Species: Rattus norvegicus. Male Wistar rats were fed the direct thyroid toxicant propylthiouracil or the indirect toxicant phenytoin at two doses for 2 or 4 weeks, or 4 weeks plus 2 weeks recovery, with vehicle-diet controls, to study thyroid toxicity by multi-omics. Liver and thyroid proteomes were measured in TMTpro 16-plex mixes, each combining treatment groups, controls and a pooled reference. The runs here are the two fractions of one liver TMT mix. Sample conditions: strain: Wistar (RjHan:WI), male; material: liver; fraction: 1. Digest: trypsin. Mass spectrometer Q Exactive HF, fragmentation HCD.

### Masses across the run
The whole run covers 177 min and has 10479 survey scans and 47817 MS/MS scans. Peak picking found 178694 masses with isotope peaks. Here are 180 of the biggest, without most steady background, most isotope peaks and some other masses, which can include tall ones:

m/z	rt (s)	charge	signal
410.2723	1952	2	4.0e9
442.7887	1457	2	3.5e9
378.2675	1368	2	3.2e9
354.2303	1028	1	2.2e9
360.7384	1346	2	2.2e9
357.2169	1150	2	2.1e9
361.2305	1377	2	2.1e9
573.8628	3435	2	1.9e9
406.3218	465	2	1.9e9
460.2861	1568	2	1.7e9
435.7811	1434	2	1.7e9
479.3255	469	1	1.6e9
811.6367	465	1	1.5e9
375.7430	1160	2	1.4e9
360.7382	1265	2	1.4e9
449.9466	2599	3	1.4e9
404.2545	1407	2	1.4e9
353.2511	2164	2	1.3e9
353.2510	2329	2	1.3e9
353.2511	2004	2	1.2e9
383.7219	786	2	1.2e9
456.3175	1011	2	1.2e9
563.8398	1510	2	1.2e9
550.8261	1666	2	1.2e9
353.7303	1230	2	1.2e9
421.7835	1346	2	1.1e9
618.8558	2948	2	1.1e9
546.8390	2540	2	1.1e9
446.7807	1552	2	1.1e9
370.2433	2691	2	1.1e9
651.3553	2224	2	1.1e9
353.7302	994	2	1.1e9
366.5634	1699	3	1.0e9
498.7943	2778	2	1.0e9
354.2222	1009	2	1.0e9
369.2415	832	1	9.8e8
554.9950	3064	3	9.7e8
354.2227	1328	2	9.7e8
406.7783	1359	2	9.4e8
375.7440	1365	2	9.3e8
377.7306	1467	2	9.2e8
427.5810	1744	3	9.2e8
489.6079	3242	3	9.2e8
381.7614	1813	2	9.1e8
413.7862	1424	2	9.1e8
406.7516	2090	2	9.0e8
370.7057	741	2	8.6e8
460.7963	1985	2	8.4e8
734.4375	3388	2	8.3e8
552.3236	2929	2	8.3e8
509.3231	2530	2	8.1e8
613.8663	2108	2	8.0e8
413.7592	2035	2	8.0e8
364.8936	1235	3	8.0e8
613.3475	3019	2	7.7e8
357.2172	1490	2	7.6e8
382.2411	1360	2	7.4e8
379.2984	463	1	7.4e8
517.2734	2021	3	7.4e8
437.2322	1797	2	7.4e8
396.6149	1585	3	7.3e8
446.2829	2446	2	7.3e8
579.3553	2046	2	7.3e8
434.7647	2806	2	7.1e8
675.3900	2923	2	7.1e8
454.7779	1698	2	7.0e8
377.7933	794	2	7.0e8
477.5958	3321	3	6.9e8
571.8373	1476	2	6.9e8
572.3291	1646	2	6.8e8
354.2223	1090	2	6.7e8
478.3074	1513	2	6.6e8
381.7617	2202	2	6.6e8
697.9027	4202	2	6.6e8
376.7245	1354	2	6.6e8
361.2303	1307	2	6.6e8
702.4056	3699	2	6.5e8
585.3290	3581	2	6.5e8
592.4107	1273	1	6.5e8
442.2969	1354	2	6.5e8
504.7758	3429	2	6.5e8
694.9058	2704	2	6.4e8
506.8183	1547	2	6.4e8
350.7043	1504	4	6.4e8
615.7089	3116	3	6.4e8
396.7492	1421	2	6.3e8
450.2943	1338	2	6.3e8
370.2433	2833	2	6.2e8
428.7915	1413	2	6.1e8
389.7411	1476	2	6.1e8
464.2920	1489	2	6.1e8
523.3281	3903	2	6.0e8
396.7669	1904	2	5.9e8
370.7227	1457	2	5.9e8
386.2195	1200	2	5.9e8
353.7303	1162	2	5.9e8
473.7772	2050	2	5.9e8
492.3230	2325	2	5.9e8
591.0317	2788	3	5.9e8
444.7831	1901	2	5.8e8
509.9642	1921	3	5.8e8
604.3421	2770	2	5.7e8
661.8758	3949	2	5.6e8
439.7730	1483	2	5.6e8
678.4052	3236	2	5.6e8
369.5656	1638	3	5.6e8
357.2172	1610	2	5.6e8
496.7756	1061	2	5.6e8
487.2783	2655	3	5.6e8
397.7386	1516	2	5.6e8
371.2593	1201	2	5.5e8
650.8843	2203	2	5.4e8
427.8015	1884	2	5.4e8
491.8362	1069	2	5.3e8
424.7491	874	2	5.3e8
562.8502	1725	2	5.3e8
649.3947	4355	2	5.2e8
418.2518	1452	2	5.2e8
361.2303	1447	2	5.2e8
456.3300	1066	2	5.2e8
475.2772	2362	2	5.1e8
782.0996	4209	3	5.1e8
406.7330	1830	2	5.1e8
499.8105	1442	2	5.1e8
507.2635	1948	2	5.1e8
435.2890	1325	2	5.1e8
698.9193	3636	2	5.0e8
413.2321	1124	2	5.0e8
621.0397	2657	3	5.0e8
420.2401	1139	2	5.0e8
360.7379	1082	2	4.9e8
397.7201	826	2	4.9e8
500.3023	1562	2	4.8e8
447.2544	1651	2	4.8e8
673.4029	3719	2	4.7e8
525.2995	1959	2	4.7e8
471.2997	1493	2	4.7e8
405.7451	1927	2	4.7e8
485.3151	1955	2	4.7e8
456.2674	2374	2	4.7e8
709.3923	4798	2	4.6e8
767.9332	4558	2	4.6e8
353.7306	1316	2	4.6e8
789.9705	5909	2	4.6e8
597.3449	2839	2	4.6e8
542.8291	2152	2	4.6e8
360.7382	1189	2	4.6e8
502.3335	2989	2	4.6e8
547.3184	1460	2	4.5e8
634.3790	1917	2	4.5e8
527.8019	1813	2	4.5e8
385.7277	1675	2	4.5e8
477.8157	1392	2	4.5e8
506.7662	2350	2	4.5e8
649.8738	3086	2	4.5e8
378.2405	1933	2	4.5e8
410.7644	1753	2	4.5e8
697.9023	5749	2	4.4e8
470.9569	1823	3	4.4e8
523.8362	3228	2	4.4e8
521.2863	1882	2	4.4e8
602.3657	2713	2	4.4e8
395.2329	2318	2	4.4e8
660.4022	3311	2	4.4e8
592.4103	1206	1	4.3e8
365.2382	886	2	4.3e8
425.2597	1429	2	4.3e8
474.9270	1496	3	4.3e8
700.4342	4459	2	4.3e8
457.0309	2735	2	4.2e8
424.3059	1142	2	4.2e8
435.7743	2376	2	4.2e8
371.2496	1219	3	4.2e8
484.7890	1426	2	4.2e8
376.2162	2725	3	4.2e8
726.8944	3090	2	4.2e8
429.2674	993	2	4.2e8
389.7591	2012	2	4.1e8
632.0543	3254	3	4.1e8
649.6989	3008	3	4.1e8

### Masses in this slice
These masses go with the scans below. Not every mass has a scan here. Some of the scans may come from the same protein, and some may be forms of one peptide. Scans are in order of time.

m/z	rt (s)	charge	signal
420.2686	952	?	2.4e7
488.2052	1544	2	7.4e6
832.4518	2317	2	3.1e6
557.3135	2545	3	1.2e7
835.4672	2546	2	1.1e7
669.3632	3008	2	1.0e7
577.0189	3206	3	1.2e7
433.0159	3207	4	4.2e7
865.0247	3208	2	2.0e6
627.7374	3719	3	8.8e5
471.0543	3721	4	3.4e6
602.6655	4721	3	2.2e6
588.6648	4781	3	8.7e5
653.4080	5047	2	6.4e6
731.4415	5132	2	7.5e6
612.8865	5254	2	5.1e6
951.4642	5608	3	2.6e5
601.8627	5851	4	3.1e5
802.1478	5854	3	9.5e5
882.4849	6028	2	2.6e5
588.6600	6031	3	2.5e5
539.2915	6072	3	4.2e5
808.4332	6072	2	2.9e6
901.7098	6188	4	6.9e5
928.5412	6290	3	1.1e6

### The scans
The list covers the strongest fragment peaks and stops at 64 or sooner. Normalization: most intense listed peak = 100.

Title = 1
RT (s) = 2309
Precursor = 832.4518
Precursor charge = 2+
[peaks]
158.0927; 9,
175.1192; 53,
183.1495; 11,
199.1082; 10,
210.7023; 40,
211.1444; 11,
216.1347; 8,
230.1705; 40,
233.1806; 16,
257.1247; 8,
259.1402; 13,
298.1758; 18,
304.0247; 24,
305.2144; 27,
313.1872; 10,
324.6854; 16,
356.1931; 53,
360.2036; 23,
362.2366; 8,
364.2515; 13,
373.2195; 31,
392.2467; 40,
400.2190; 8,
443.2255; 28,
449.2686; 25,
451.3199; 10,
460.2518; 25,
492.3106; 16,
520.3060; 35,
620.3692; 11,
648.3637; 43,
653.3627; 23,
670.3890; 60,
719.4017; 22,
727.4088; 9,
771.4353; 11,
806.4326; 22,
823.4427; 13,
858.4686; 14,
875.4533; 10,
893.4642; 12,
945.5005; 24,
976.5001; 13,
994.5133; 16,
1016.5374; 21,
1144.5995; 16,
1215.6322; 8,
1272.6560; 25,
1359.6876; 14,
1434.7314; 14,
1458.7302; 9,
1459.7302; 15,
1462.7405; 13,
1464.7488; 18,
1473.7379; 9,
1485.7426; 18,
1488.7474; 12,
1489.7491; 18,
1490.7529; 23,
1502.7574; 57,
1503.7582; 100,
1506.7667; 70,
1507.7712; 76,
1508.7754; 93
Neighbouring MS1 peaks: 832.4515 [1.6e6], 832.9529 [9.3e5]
Interpreted peaks: 175.1192 y1 +R, 373.2195 y3 +PT, 460.2518 y4 +S, 670.3890 y6 +PL, 771.4353 y7 +T, 858.4686 y8 +S, 945.5005 y9 +S, 1016.5374 y10 +A, 1144.5995 y11 +Q, 1215.6322 y12 +A, 1272.6560 y13 +G, 392.2467 b1 +(tmtpro)-S, 449.2686 b2 +G, 520.3060 b3 +A, 648.3637 b4 +Q, 719.4017 b5 +A, 806.4326 b6 +S, 893.4642 b7 +S, 994.5133 b8 +T, 158.0927 y1-NH3, 259.1402 y2-NH3, 356.1931 y3-NH3, 443.2255 y4-NH3, 653.3627 y6-NH3, 875.4533 b7-H2O, 976.5001 b8-H2O, 364.2515 a1, 492.3106 a3, 620.3692 a4, 823.4427 prec-H2O++, 183.1495 int(PL-CO), 199.1082 int(TP), 211.1444 int(PL), 257.1247 int(GAQ), 298.1758 int(PLS), 305.2144 cleaved tag
Possible sequences:
1) (tmtpro)-SGAQASSTPLSPTR - 99%
From: Prelamin-A/C (Lmna, P48679)

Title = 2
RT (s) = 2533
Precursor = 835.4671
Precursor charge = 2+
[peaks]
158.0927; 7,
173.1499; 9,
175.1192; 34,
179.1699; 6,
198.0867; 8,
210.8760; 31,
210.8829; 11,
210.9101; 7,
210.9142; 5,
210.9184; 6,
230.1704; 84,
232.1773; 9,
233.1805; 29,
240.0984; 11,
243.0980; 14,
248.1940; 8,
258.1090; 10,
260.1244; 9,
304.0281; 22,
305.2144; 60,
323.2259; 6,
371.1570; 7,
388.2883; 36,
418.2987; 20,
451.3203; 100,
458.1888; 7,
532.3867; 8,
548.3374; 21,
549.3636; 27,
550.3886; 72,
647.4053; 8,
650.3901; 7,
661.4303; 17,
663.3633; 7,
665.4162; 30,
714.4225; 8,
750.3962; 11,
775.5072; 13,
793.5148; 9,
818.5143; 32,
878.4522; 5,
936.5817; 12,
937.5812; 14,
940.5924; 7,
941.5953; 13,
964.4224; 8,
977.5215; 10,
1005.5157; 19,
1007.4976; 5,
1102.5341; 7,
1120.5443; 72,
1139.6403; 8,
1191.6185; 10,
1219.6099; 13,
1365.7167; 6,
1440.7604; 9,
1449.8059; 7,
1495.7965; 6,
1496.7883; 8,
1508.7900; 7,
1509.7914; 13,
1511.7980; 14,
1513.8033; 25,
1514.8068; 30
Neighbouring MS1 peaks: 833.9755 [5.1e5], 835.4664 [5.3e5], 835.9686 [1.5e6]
Interpreted peaks: 451.3203 y1 +K(tmtpro), 550.3886 y2 +V, 665.4162 y3 +D, 549.3636 y4++ +K(tmtpro), 650.3901 y6++ +SD, 714.4225 y7++ +Q, 243.0980 b2 +(ac)-AE, 371.1570 b3 +Q, 458.1888 b4 +S, 1005.5157 b6 +DK(tmtpro), 1120.5443 b7 +D, 1219.6099 b8 +V, 647.4053 y3-H2O, 1102.5341 b7-H2O, 977.5215 a6, 1191.6185 a8, 663.3633 int(DK(tmtpro)D), 750.3962 int(SDK(tmtpro)D), 305.2144 cleaved tag
Possible sequences:
1) (ac)-AEQSDK(tmtpro)DVK(tmtpro) - 99%
From: Cytochrome b5 (Cyb5a, P00173)

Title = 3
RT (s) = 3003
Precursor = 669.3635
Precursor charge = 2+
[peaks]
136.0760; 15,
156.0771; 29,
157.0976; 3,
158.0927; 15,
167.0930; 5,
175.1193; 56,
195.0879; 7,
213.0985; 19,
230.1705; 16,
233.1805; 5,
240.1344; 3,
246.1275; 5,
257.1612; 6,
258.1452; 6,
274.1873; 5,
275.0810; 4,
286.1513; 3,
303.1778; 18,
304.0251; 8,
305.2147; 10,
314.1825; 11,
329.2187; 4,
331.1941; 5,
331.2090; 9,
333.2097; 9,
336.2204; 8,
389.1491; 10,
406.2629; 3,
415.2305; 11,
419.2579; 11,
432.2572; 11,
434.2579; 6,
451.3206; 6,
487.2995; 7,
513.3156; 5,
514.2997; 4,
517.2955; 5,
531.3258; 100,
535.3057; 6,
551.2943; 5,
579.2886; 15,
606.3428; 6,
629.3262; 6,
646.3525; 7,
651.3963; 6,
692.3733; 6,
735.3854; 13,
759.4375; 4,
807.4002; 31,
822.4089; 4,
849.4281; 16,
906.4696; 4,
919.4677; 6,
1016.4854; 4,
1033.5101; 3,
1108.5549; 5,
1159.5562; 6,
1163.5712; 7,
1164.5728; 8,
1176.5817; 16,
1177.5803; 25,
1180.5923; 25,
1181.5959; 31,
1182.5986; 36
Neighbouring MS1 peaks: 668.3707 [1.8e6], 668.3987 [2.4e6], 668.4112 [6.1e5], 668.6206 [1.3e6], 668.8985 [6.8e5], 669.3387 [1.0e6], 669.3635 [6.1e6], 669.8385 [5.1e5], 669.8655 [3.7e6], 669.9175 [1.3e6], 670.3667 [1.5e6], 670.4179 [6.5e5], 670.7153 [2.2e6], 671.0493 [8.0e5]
Interpreted peaks: 175.1193 y1 +R, 274.1873 y2 +V, 331.2090 y3 +G, 432.2572 y4 +T, 531.3258 y5 +V, 646.3525 y6 +D, 759.4375 y7 +I, 919.4677 y8 +C(cam), 419.2579 b1 +(tmtpro)-N, 579.2886 b2 +C(cam), 692.3733 b3 +I, 807.4002 b4 +D, 906.4696 b5 +V, 158.0927 y1-NH3, 257.1612 y2-NH3, 314.1825 y3-NH3, 415.2305 y4-NH3, 513.3156 y5-H2O, 514.2997 y5-NH3, 629.3262 y6-NH3, 551.2943 a2, 157.0976 int(GV), 240.1344 int(VTG-H2O), 258.1452 int(VTG), 389.1491 int(C(cam)ID), 305.2147 cleaved tag
Possible sequences:
1) (tmtpro)-NC(cam)IDVTGVR - 99%
From: Lman2 protein (Lman2, B0BNG3)

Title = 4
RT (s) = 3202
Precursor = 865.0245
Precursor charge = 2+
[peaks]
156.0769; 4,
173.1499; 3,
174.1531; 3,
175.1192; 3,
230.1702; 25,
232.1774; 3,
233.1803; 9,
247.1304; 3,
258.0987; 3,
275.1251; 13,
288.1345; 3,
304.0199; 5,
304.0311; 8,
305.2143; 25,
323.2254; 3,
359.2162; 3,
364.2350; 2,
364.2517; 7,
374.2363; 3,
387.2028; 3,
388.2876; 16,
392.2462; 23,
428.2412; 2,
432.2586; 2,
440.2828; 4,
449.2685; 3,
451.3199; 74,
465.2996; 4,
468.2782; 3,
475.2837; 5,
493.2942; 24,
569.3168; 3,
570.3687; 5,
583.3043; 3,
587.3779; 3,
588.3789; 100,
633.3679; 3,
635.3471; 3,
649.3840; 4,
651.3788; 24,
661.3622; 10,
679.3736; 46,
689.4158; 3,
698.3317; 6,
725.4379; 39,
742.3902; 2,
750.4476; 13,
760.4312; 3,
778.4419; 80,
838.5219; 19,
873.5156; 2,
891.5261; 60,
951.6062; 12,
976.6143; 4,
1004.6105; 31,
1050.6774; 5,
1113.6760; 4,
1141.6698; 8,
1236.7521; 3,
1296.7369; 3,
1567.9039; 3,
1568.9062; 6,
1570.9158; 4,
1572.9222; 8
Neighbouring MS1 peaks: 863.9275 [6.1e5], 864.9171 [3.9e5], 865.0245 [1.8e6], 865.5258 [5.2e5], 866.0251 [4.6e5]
Interpreted peaks: 451.3199 y1 +K(tmtpro), 588.3789 y2 +H, 725.4379 y3 +H, 838.5219 y4 +L, 951.6062 y5 +I, 1050.6774 y6 +V, 1236.7521 y7 +W, 392.2462 b1 +(tmtpro)-S, 493.2942 b2 +T, 679.3736 b3 +W, 778.4419 b4 +V, 891.5261 b5 +I, 1004.6105 b6 +L, 1141.6698 b7 +H, 570.3687 y2-H2O, 475.2837 b2-H2O, 661.3622 b3-H2O, 760.4312 b4-H2O, 873.5156 b5-H2O, 364.2517 a1, 465.2996 a2, 651.3788 a3, 750.4476 a4, 976.6143 a6, 1113.6760 a7, 247.1304 int(HH-CO), 275.1251 int(HH), 288.1345 int(TW), 364.2350 int(ILH), 387.2028 int(TWV), 305.2143 cleaved tag
Possible sequences:
1) (tmtpro)-STWVILHHK(tmtpro) - 99%
From: Cytochrome b5 (Cyb5a, P00173)

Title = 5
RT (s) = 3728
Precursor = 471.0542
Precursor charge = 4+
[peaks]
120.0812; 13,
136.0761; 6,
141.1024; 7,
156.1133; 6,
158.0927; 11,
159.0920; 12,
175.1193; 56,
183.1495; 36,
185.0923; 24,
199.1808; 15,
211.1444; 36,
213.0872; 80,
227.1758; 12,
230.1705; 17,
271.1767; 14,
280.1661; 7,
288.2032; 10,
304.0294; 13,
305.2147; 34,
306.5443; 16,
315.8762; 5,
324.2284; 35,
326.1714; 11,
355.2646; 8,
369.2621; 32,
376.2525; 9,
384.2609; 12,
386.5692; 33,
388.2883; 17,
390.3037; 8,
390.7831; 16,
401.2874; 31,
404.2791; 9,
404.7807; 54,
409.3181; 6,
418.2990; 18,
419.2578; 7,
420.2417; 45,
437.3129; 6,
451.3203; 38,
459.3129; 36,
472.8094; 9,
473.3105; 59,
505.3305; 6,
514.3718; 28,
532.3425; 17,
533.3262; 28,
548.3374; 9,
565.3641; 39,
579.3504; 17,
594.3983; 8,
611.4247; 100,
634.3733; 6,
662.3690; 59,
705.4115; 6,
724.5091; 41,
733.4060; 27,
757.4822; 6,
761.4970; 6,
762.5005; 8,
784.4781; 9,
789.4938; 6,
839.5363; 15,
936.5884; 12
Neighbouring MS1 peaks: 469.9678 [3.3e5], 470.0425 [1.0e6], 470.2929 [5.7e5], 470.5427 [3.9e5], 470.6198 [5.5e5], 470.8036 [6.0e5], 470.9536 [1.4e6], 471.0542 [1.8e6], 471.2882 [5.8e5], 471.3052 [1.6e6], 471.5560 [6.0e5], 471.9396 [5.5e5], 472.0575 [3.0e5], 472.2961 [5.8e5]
Interpreted peaks: 175.1193 y1 +R, 288.2032 y2 +I, 401.2874 y3 +L, 514.3718 y4 +I, 611.4247 y5 +P, 724.5091 y6 +L, 839.5363 y7 +D, 936.5884 y8 +P, 369.2621 b1++ +(tmtpro)-K(tmtpro), 404.7807 b2++ +A, 473.3105 b3++ +H, 315.8762 b3+++, 579.3504 b5++ +PD, 386.5692 b5+++, 158.0927 y1-NH3, 271.1767 y2-NH3, 384.2609 y3-NH3, 594.3983 y5-NH3, 324.2284 int(LPI), 326.1714 int(PDL), 437.3129 int(LPIL), 305.2147 cleaved tag
Possible sequences:
1) (tmtpro)-K(tmtpro)AHPDLPILIR - 99%
From: NADH dehydrogenase [ubiquinone] 1 alpha subcomplex subunit 2 (Ndufa2, D3ZS58)

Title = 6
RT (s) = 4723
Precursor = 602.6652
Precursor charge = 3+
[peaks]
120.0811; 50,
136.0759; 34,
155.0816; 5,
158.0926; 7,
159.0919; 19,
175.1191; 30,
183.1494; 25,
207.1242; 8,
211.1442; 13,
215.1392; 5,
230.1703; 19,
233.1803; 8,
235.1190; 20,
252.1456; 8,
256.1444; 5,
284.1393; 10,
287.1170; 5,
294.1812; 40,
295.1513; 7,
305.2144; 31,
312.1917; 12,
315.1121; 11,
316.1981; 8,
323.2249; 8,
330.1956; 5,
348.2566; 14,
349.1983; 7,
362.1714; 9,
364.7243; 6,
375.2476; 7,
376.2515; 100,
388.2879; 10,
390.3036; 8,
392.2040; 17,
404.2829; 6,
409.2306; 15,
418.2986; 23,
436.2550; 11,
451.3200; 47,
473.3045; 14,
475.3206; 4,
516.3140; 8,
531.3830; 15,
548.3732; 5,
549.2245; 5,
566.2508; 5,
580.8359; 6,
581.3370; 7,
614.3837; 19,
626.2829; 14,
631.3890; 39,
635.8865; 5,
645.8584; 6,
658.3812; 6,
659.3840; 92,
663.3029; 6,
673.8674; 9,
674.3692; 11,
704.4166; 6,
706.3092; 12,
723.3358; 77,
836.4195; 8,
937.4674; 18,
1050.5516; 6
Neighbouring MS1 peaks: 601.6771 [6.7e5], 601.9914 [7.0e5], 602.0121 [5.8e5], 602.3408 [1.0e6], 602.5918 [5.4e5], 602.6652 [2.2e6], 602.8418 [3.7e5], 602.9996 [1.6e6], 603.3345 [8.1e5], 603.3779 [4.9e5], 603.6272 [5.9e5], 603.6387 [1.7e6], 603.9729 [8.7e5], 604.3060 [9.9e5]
Interpreted peaks: 175.1191 y1 +R, 409.2306 y3 +PH, 626.2829 y5 +GC(cam), 723.3358 y6 +P, 362.1714 y6++, 836.4195 y7 +L, 937.4674 y8 +T, 1050.5516 y9 +L, 376.2515 b1 +(tmtpro)-A, 473.3045 b2 +P, 659.3840 b3 +W, 158.0926 y1-NH3, 295.1513 y2-NH3, 392.2040 y3-NH3, 706.3092 y6-NH3, 348.2566 a1, 631.3890 a3, 155.0816 int(PG), 183.1494 int(PL-CO), 207.1242 int(PH-CO), 211.1442 int(PL), 215.1392 int(LT), 235.1190 int(PH), 256.1444 int(PW-CO), 284.1393 int(PW), 294.1812 int(PLT-H2O), 312.1917 int(PLT), 315.1121 int(PGC(cam)), 549.2245 int(PGC(cam)PH), 159.0919 W immonium, 305.2144 cleaved tag
Possible sequences:
1) (tmtpro)-APWPLTLPGC(cam)PHR - 99%
From: Lysosomal acid phosphatase (Acp2, P20611)

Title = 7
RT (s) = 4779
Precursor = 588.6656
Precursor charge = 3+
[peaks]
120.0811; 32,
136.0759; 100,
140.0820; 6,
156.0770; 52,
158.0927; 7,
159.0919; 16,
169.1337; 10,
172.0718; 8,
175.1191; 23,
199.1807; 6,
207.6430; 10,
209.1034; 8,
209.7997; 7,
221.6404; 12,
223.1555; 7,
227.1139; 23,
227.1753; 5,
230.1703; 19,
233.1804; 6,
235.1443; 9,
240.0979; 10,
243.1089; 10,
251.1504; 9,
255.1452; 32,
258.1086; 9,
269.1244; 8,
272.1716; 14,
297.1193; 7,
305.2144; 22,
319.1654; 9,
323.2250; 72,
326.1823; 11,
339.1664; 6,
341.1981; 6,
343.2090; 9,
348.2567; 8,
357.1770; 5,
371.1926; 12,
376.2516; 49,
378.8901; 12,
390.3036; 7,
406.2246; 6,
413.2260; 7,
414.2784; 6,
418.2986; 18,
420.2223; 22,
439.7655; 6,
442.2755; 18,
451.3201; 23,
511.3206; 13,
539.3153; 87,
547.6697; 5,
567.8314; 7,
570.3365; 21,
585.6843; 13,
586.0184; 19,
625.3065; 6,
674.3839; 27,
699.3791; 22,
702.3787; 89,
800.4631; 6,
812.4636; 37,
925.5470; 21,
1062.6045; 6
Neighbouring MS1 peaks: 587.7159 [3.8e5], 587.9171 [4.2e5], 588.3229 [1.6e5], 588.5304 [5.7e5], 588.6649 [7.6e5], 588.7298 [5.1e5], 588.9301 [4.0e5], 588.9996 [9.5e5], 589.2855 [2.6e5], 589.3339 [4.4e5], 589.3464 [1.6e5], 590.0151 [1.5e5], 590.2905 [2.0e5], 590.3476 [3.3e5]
Interpreted peaks: 175.1191 y1 +R, 272.1716 y2 +P, 343.2090 y3 +A, 442.2755 y4 +V, 221.6404 y4++, 570.3365 y5 +Q, 699.3791 y6 +E, 812.4636 y7 +L, 925.5470 y8 +L, 1062.6045 y9 +H, 376.2516 b1 +(tmtpro)-A, 539.3153 b2 +Y, 702.3787 b3 +Y, 420.2223 b4++ +H, 158.0927 y1-NH3, 255.1452 y2-NH3, 326.1823 y3-NH3, 348.2567 a1, 511.3206 a2, 674.3839 a3, 199.1807 int(LL-CO), 223.1555 int(HL-CO), 227.1753 int(LL), 240.0979 int(EQ-H2O), 251.1504 int(HL), 258.1086 int(EQ), 339.1664 int(EQV-H2O), 357.1770 int(EQV), 371.1926 int(LEQ), 136.0759 Y immonium, 305.2144 cleaved tag
Possible sequences:
1) (tmtpro)-AYYHLLEQVAPR - 99%
From: Lymphocyte cytosolic protein 1 (Lcp1, A0A8I6G984)

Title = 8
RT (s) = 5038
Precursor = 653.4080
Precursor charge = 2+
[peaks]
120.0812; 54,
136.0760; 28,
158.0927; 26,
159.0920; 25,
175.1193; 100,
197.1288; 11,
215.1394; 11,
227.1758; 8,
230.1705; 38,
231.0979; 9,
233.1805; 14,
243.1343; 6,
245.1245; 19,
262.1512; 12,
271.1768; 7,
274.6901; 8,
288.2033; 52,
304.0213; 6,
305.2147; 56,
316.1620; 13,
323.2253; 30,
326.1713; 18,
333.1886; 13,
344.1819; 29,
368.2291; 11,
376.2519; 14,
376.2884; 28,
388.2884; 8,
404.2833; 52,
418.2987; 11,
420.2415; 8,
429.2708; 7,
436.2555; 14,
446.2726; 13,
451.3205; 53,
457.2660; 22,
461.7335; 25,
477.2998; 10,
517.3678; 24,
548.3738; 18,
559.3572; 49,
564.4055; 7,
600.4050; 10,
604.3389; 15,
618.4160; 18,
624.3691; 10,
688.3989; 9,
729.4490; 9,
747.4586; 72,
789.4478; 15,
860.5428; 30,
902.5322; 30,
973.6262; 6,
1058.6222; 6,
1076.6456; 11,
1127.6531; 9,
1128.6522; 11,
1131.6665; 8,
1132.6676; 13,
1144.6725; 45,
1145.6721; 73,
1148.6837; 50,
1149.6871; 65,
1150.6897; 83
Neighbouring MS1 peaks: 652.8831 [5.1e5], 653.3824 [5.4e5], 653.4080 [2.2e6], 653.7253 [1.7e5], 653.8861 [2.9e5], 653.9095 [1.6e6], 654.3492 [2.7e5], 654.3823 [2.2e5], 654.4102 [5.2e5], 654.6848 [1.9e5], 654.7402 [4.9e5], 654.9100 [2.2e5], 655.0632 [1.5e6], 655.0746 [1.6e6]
Interpreted peaks: 175.1193 y1 +R, 262.1512 y2 +S, 333.1886 y3 +A, 446.2726 y4 +I, 559.3572 y5 +I, 688.3989 y6 +E, 789.4478 y7 +T, 902.5322 y8 +L, 404.2833 b1 +(tmtpro)-V, 517.3678 b2 +L, 618.4160 b3 +T, 747.4586 b4 +E, 860.5428 b5 +I, 973.6262 b6 +I, 158.0927 y1-NH3, 245.1245 y2-NH3, 316.1620 y3-NH3, 271.1768 y5-H2O++, 600.4050 b3-H2O, 729.4490 b4-H2O, 376.2884 a1, 326.1713 int(LTE-H2O), 344.1819 int(LTE), 457.2660 int(LTEI), 305.2147 cleaved tag
Possible sequences:
1) (tmtpro)-VLTEIIASR - 99%
From: Annexin A5 (Anxa5, P14668)

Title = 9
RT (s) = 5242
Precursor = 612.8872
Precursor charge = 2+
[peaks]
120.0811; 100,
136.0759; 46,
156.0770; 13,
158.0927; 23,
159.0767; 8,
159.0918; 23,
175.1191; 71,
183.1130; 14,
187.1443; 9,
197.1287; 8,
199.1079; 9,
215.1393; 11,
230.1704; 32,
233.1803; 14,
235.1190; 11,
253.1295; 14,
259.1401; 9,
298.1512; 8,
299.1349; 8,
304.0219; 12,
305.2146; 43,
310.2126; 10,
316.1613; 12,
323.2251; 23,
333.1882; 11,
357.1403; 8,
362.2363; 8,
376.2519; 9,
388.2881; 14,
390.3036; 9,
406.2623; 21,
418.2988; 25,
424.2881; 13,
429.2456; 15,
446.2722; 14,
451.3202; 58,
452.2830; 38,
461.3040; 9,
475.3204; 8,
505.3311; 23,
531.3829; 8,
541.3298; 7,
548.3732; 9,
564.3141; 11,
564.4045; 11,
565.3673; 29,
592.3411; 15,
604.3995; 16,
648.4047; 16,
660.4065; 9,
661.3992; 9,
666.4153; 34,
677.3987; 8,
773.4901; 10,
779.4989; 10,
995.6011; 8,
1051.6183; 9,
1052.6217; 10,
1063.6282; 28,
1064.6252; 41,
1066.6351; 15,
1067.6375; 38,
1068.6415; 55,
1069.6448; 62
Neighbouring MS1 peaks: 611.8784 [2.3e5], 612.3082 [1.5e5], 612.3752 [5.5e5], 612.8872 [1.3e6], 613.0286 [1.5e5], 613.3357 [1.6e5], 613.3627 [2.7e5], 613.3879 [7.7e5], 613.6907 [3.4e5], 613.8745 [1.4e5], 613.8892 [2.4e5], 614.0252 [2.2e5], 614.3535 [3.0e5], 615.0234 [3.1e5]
Interpreted peaks: 175.1191 y1 +R, 333.1882 y3 +GT, 446.2722 y4 +L, 660.4065 y6 +TI, 773.4901 y7 +I, 452.2830 b1 +(tmtpro)-F, 565.3673 b2 +I, 666.4153 b3 +T, 779.4989 b4 +I, 158.0927 y1-NH3, 259.1401 y2-NH3, 316.1613 y3-NH3, 429.2456 y4-NH3, 648.4047 b3-H2O, 424.2881 a1, 120.0811 F immonium, 305.2146 cleaved tag
Possible sequences:
1) (tmtpro)-FITILGTR - 99%
From: Annexin A5 (Anxa5, P14668)

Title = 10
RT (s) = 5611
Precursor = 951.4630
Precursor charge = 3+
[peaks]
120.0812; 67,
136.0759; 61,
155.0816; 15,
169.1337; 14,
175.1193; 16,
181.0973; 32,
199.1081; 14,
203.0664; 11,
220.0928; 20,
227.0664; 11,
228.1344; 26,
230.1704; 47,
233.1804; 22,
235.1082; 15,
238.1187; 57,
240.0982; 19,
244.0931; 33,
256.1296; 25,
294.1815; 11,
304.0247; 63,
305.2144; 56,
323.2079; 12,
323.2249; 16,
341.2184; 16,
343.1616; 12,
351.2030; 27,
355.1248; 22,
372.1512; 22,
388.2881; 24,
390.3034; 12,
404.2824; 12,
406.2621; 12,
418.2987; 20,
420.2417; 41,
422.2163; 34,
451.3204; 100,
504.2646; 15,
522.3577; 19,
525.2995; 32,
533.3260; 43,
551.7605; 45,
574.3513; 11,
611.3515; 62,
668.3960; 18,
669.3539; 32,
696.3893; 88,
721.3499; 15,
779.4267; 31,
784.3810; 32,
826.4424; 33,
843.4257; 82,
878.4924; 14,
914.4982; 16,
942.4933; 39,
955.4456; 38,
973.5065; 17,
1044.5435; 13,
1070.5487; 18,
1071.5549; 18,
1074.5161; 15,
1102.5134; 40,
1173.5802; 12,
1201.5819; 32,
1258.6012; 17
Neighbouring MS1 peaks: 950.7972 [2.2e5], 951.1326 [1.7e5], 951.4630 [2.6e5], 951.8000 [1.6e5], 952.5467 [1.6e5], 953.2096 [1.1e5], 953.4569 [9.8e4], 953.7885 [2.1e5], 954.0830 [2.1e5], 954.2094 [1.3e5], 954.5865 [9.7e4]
Interpreted peaks: -
Possible sequences: unassigned
Seems to contain ions of: (tmtpro)-DLYM(ox)VQDQQMYAAFSQC(cam)K(tmtpro) [z=3] - 451.3204 y1, 533.3260 b2, 611.3515 y2, 696.3893 b3, 826.4424 y4, 843.4257 b4, 942.4933 b5, 973.5065 y5, 1044.5435 y6, 1070.5487 b6

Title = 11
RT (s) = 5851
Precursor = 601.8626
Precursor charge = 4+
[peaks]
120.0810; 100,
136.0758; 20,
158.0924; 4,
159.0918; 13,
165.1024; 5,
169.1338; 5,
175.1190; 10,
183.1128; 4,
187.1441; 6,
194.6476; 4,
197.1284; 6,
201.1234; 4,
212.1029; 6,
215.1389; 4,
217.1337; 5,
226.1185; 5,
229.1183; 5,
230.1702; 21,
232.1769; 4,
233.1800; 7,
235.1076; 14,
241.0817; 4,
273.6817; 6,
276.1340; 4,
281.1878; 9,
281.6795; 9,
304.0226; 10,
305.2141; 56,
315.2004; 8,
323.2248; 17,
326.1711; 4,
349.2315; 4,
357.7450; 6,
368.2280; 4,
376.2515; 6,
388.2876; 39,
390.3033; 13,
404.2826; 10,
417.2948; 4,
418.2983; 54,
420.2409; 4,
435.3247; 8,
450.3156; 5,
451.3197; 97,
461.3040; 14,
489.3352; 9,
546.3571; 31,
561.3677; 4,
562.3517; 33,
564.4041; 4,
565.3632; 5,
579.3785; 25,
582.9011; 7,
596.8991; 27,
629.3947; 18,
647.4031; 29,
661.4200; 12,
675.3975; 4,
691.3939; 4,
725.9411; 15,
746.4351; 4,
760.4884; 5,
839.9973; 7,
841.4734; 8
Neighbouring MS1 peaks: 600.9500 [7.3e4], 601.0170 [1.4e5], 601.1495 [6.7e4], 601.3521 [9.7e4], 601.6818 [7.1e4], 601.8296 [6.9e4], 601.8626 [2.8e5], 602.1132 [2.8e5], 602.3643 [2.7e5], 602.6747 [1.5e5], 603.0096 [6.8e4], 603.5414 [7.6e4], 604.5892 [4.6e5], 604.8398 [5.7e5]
Interpreted peaks: 451.3197 y1 +K(tmtpro), 579.3785 y2 +Q, 841.4734 y4 +DF, 418.2983 b1 +(tmtpro)-L, 546.3571 b2 +Q, 647.4031 b3 +T, 760.4884 b4 +L, 596.8991 b5++ +K(tmtpro), 661.4200 b6++ +E, 725.9411 b7++ +E, 839.9973 b9++ +LD, 561.3677 y2-H2O, 562.3517 y2-NH3, 281.6795 y2-NH3++, 629.3947 b3-H2O, 390.3033 a1, 187.1441 int(TL-CO), 197.1284 int(TL-H2O), 201.1234 int(LD-CO), 215.1389 int(TL), 229.1183 int(LD), 276.1340 int(FQ), 691.3939 int(K(tmtpro)EE), 120.0810 F immonium, 305.2141 cleaved tag
Possible sequences:
1) (tmtpro)-LQTLK(tmtpro)EELDFQK(tmtpro) - 99%
From: Prelamin-A/C (Lmna, P48679)

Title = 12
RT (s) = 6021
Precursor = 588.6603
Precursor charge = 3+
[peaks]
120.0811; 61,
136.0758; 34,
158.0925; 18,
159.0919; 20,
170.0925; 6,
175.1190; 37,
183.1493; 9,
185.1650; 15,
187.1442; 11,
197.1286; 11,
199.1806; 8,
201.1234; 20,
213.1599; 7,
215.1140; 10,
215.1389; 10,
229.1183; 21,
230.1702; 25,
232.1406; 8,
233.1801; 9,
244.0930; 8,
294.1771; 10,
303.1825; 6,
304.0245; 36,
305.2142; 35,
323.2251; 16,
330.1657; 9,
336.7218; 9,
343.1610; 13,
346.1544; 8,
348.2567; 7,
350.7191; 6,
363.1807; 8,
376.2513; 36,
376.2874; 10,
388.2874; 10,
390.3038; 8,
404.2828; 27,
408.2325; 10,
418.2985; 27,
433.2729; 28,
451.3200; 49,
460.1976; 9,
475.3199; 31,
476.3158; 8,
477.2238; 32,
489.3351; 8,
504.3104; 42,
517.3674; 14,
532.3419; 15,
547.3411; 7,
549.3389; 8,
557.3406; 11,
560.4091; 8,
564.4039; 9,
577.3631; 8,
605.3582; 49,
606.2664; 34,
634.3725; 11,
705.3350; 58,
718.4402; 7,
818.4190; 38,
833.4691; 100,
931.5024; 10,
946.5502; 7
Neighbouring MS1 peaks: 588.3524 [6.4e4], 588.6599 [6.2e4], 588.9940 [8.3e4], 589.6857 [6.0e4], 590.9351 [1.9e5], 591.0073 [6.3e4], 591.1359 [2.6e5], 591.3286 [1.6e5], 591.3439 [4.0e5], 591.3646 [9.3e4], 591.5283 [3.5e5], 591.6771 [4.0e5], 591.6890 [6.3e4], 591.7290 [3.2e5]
Interpreted peaks: 175.1190 y1 +R, 232.1406 y2 +G, 363.1807 y3 +M, 477.2238 y4 +N, 606.2664 y5 +E, 705.3350 y6 +V, 818.4190 y7 +L, 931.5024 y8 +I, 376.2513 b1 +(tmtpro)-A, 433.2729 b2 +G, 504.3104 b3 +A, 605.3582 b4 +T, 718.4402 b5 +L, 833.4691 b6 +D, 946.5502 b7 +I, 158.0925 y1-NH3, 215.1140 y2-NH3, 346.1544 y3-NH3, 460.1976 y4-NH3, 348.2567 a1, 476.3158 a3, 577.3631 a4, 185.1650 int(LV-CO), 187.1442 int(TL-CO), 197.1286 int(TL-H2O), 201.1234 int(LD-CO), 213.1599 int(LV), 215.1389 int(TL), 229.1183 int(LD), 244.0930 int(EN), 330.1657 int(TLD), 343.1610 int(VEN), 305.2142 cleaved tag
Possible sequences:
1) (tmtpro)-AGATLDILVENMGR - 99%
From: Beta-galactosidase (Glb1, A6I3N5)

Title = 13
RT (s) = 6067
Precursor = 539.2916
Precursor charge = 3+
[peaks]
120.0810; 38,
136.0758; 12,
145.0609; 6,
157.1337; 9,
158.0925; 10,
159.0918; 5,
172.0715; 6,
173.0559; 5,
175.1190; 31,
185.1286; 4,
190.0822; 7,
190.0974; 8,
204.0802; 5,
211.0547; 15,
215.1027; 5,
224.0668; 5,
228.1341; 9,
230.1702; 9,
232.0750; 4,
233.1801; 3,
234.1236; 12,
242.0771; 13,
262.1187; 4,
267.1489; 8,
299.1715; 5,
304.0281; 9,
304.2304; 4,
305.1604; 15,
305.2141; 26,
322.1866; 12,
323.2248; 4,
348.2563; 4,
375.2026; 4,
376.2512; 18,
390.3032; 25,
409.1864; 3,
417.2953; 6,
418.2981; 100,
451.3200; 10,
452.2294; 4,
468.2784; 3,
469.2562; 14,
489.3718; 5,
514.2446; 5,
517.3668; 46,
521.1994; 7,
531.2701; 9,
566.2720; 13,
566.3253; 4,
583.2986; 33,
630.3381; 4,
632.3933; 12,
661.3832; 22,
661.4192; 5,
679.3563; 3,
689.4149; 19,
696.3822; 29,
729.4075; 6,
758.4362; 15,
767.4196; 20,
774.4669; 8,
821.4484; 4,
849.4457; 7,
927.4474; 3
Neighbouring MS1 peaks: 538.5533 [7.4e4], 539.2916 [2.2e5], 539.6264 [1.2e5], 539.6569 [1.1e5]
Interpreted peaks: 175.1190 y1 +R, 322.1866 y2 +F, 469.2562 y3 +F, 583.2986 y4 +N, 696.3822 y5 +L, 767.4196 y6 +A, 927.4474 y7 +C(cam), 418.2981 b1 +(tmtpro)-L, 517.3668 b2 +V, 632.3933 b3 +N(deam), 689.4149 b4 +G, 849.4457 b5 +C(cam), 158.0925 y1-NH3, 305.1604 y2-NH3, 452.2294 y3-NH3, 566.2720 y4-NH3, 679.3563 y5-NH3, 390.3032 a1, 489.3718 a2, 661.4192 a4, 821.4484 a5, 145.0609 int(N(deam)G-CO), 157.1337 int(AL-CO), 173.0559 int(N(deam)G), 185.1286 int(AL), 204.0802 int(C(cam)A-CO), 215.1027 int(VN(deam)), 228.1341 int(LN), 232.0750 int(C(cam)A), 234.1236 int(NF-CO), 262.1187 int(NF), 299.1715 int(ALN), 375.2026 int(LNF), 409.1864 int(NFF), 120.0810 F immonium, 305.2141 cleaved tag
Possible sequences:
1) (tmtpro)-LVN(deam)GC(cam)ALNFFR - 99%
From: NADH dehydrogenase [ubiquinone] 1 alpha subcomplex subunit 8 (Ndufa8, F7EXQ7)

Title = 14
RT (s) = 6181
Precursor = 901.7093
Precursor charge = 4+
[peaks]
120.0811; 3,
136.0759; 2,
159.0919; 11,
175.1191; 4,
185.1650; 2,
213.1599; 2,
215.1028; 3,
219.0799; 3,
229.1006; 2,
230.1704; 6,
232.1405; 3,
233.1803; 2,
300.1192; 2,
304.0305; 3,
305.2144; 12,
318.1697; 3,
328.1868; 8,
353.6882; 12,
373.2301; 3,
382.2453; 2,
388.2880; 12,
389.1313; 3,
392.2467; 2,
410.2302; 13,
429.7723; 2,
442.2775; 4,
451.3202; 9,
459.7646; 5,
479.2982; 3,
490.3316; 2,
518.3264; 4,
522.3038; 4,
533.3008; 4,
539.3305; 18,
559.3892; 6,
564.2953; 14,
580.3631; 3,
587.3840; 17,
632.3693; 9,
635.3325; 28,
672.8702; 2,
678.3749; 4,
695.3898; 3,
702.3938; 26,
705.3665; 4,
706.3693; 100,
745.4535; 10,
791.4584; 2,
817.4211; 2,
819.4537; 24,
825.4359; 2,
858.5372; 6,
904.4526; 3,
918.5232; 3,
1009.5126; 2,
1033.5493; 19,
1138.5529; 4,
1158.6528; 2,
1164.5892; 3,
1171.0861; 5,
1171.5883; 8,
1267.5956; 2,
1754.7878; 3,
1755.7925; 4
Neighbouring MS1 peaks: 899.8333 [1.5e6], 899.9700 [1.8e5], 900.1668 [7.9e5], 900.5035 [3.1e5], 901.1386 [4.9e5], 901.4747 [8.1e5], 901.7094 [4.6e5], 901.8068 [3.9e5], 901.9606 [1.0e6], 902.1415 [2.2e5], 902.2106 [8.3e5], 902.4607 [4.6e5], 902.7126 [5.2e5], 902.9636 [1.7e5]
Interpreted peaks: 175.1191 y1 +R, 232.1405 y2 +G, 442.2775 y4 +PL, 539.3305 y5 +P, 702.3938 y6 +Y, 817.4211 y7 +D, 904.4526 y8 +S, 1138.5529 y10 +SF, 1267.5956 y11 +E, 1754.7878 y15, 1171.0861 y18++ +PGK(tmtpro), 392.2467 b1 +(tmtpro)-S, 564.2953 b3 +GD, 635.3325 b4 +A, 706.3693 b5 +A, 819.4537 b6 +I, 918.5232 b7 +V, 1033.5493 b8 +D, 1164.5892 b9 +M, 522.3038 y5-NH3, 678.3749 a5, 791.4584 a6, 185.1650 int(IV-CO), 213.1599 int(IV), 215.1028 int(VD), 229.1006 int(PM), 328.1868 int(IVD), 389.1313 int(PMC(cam)), 490.3316 int(GK(tmtpro)), 587.3840 int(PGK(tmtpro)), 120.0811 F immonium, 136.0759 Y immonium, 305.2144 cleaved tag, 1171.5883 y18++ M+1, 1755.7925 y15 M+1
Possible sequences:
1) (tmtpro)-SGDAAIVDMVPGK(tmtpro)PMC(cam)VESFSDYPPLGR - 99%
From: Elongation factor 1-alpha 1 (Eef1a1, P62630)
Likely co-fragmented peptide: (tmtpro)-GGNVLITDTWISMGQEDEK(tmtpro) [z=3] - 451.3202 y1, 533.3008 b3, 580.3631 y2, 632.3693 b4, 695.3898 y3, 745.4535 b5, 858.5372 b6, 1009.5126 y6

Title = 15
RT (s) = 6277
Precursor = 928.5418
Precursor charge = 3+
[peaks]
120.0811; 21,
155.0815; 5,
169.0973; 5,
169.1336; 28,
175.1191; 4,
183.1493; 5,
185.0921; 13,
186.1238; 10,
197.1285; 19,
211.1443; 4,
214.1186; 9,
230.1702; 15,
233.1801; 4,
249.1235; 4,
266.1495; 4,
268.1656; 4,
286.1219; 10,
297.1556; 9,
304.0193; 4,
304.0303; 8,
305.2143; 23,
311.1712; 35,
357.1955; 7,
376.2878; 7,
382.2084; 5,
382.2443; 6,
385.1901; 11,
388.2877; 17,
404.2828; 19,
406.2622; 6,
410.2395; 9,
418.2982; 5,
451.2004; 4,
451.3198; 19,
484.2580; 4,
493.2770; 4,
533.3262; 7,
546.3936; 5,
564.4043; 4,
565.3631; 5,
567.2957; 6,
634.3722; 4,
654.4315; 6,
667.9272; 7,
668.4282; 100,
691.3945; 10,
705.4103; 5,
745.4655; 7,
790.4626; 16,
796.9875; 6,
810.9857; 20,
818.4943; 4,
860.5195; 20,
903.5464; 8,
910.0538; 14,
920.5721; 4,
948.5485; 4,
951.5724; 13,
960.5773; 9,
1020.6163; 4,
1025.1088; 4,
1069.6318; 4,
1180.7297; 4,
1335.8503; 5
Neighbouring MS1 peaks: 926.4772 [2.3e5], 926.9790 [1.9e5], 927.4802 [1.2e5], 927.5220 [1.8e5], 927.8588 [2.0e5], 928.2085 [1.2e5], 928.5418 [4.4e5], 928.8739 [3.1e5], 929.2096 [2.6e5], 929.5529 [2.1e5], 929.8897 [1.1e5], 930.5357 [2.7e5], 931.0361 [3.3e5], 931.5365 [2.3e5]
Interpreted peaks: 404.2828 b1 +(tmtpro)-V, 533.3262 b2 +E, 634.3722 b3 +T, 691.3945 b4 +G, 790.4626 b5 +V, 903.5464 b6 +L, 1335.8503 b7 +K(tmtpro), 668.4282 b7++, 745.4655 b9++ +PG, 810.9857 b10++ +M, 860.5195 b11++ +V, 910.0538 b12++ +V, 960.5773 b13++ +T, 1069.6318 b15++ +FA, 951.5724 b13-H2O++, 1025.1088 b14-H2O++, 376.2878 a1, 155.0815 int(PG), 185.0921 int(AP(ox)), 186.1238 int(VN-CO), 214.1186 int(VN), 249.1235 int(TF), 286.1219 int(PGM), 385.1901 int(PGMV), 484.2580 int(PGMVV), 546.3936 int(LK(tmtpro)), 120.0811 F immonium, 305.2143 cleaved tag
Possible sequences:
1) (tmtpro)-VETGVLK(tmtpro)PGMVVTFAP(ox)VNVTT - 60%
From: Elongation factor 1-alpha 1 (Eef1a1, P62630), if the peptide is right

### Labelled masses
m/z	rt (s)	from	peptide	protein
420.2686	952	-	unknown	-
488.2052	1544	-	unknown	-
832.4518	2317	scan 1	(tmtpro)-SGAQASSTPLSPTR	Lmna
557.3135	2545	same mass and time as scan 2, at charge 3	(ac)-AEQSDK(tmtpro)DVK(tmtpro)	Cyb5a
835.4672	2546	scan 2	(ac)-AEQSDK(tmtpro)DVK(tmtpro)	Cyb5a
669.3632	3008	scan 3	(tmtpro)-NC(cam)IDVTGVR	Lman2
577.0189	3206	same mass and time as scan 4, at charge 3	(tmtpro)-STWVILHHK(tmtpro)	Cyb5a
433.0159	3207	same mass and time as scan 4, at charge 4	(tmtpro)-STWVILHHK(tmtpro)	Cyb5a
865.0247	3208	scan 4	(tmtpro)-STWVILHHK(tmtpro)	Cyb5a
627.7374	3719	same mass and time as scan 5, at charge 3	(tmtpro)-K(tmtpro)AHPDLPILIR	Ndufa2
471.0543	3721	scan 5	(tmtpro)-K(tmtpro)AHPDLPILIR	Ndufa2
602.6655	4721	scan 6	(tmtpro)-APWPLTLPGC(cam)PHR	Acp2
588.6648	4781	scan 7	(tmtpro)-AYYHLLEQVAPR	Lcp1
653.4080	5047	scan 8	(tmtpro)-VLTEIIASR	Anxa5
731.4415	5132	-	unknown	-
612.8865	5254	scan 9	(tmtpro)-FITILGTR	Anxa5
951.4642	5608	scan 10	unknown	-
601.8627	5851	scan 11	(tmtpro)-LQTLK(tmtpro)EELDFQK(tmtpro)	Lmna
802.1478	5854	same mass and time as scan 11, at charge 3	(tmtpro)-LQTLK(tmtpro)EELDFQK(tmtpro)	Lmna
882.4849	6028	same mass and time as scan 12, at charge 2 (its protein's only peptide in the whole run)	(tmtpro)-AGATLDILVENMGR	Glb1 (rests on one peptide)
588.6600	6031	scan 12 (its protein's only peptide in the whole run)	(tmtpro)-AGATLDILVENMGR	Glb1 (rests on one peptide)
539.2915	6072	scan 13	(tmtpro)-LVN(deam)GC(cam)ALNFFR	Ndufa8
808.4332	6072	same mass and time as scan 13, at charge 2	(tmtpro)-LVN(deam)GC(cam)ALNFFR	Ndufa8
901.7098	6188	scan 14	(tmtpro)-SGDAAIVDMVPGK(tmtpro)PMC(cam)VESFSDYPPLGR	Eef1a1
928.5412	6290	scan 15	(tmtpro)-VETGVLK(tmtpro)PGMVVTFAP(ox)VNVTT (uncertain)	Eef1a1, if the peptide is right

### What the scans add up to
- Scans 1 and 11: 2 peptides of Prelamin-A/C (Lmna, P48679). These scans cover residues 12-25 and 197-208 of its 665 residues.
- Scans 2 and 4: 2 peptides of Cytochrome b5 (Cyb5a, P00173). These scans cover residues 2-10 and 25-33 of its 134 residues.
- Scans 8 and 9: 2 peptides of Annexin A5 (Anxa5, P14668). These scans cover residues 107-115 and 192-199 of its 319 residues.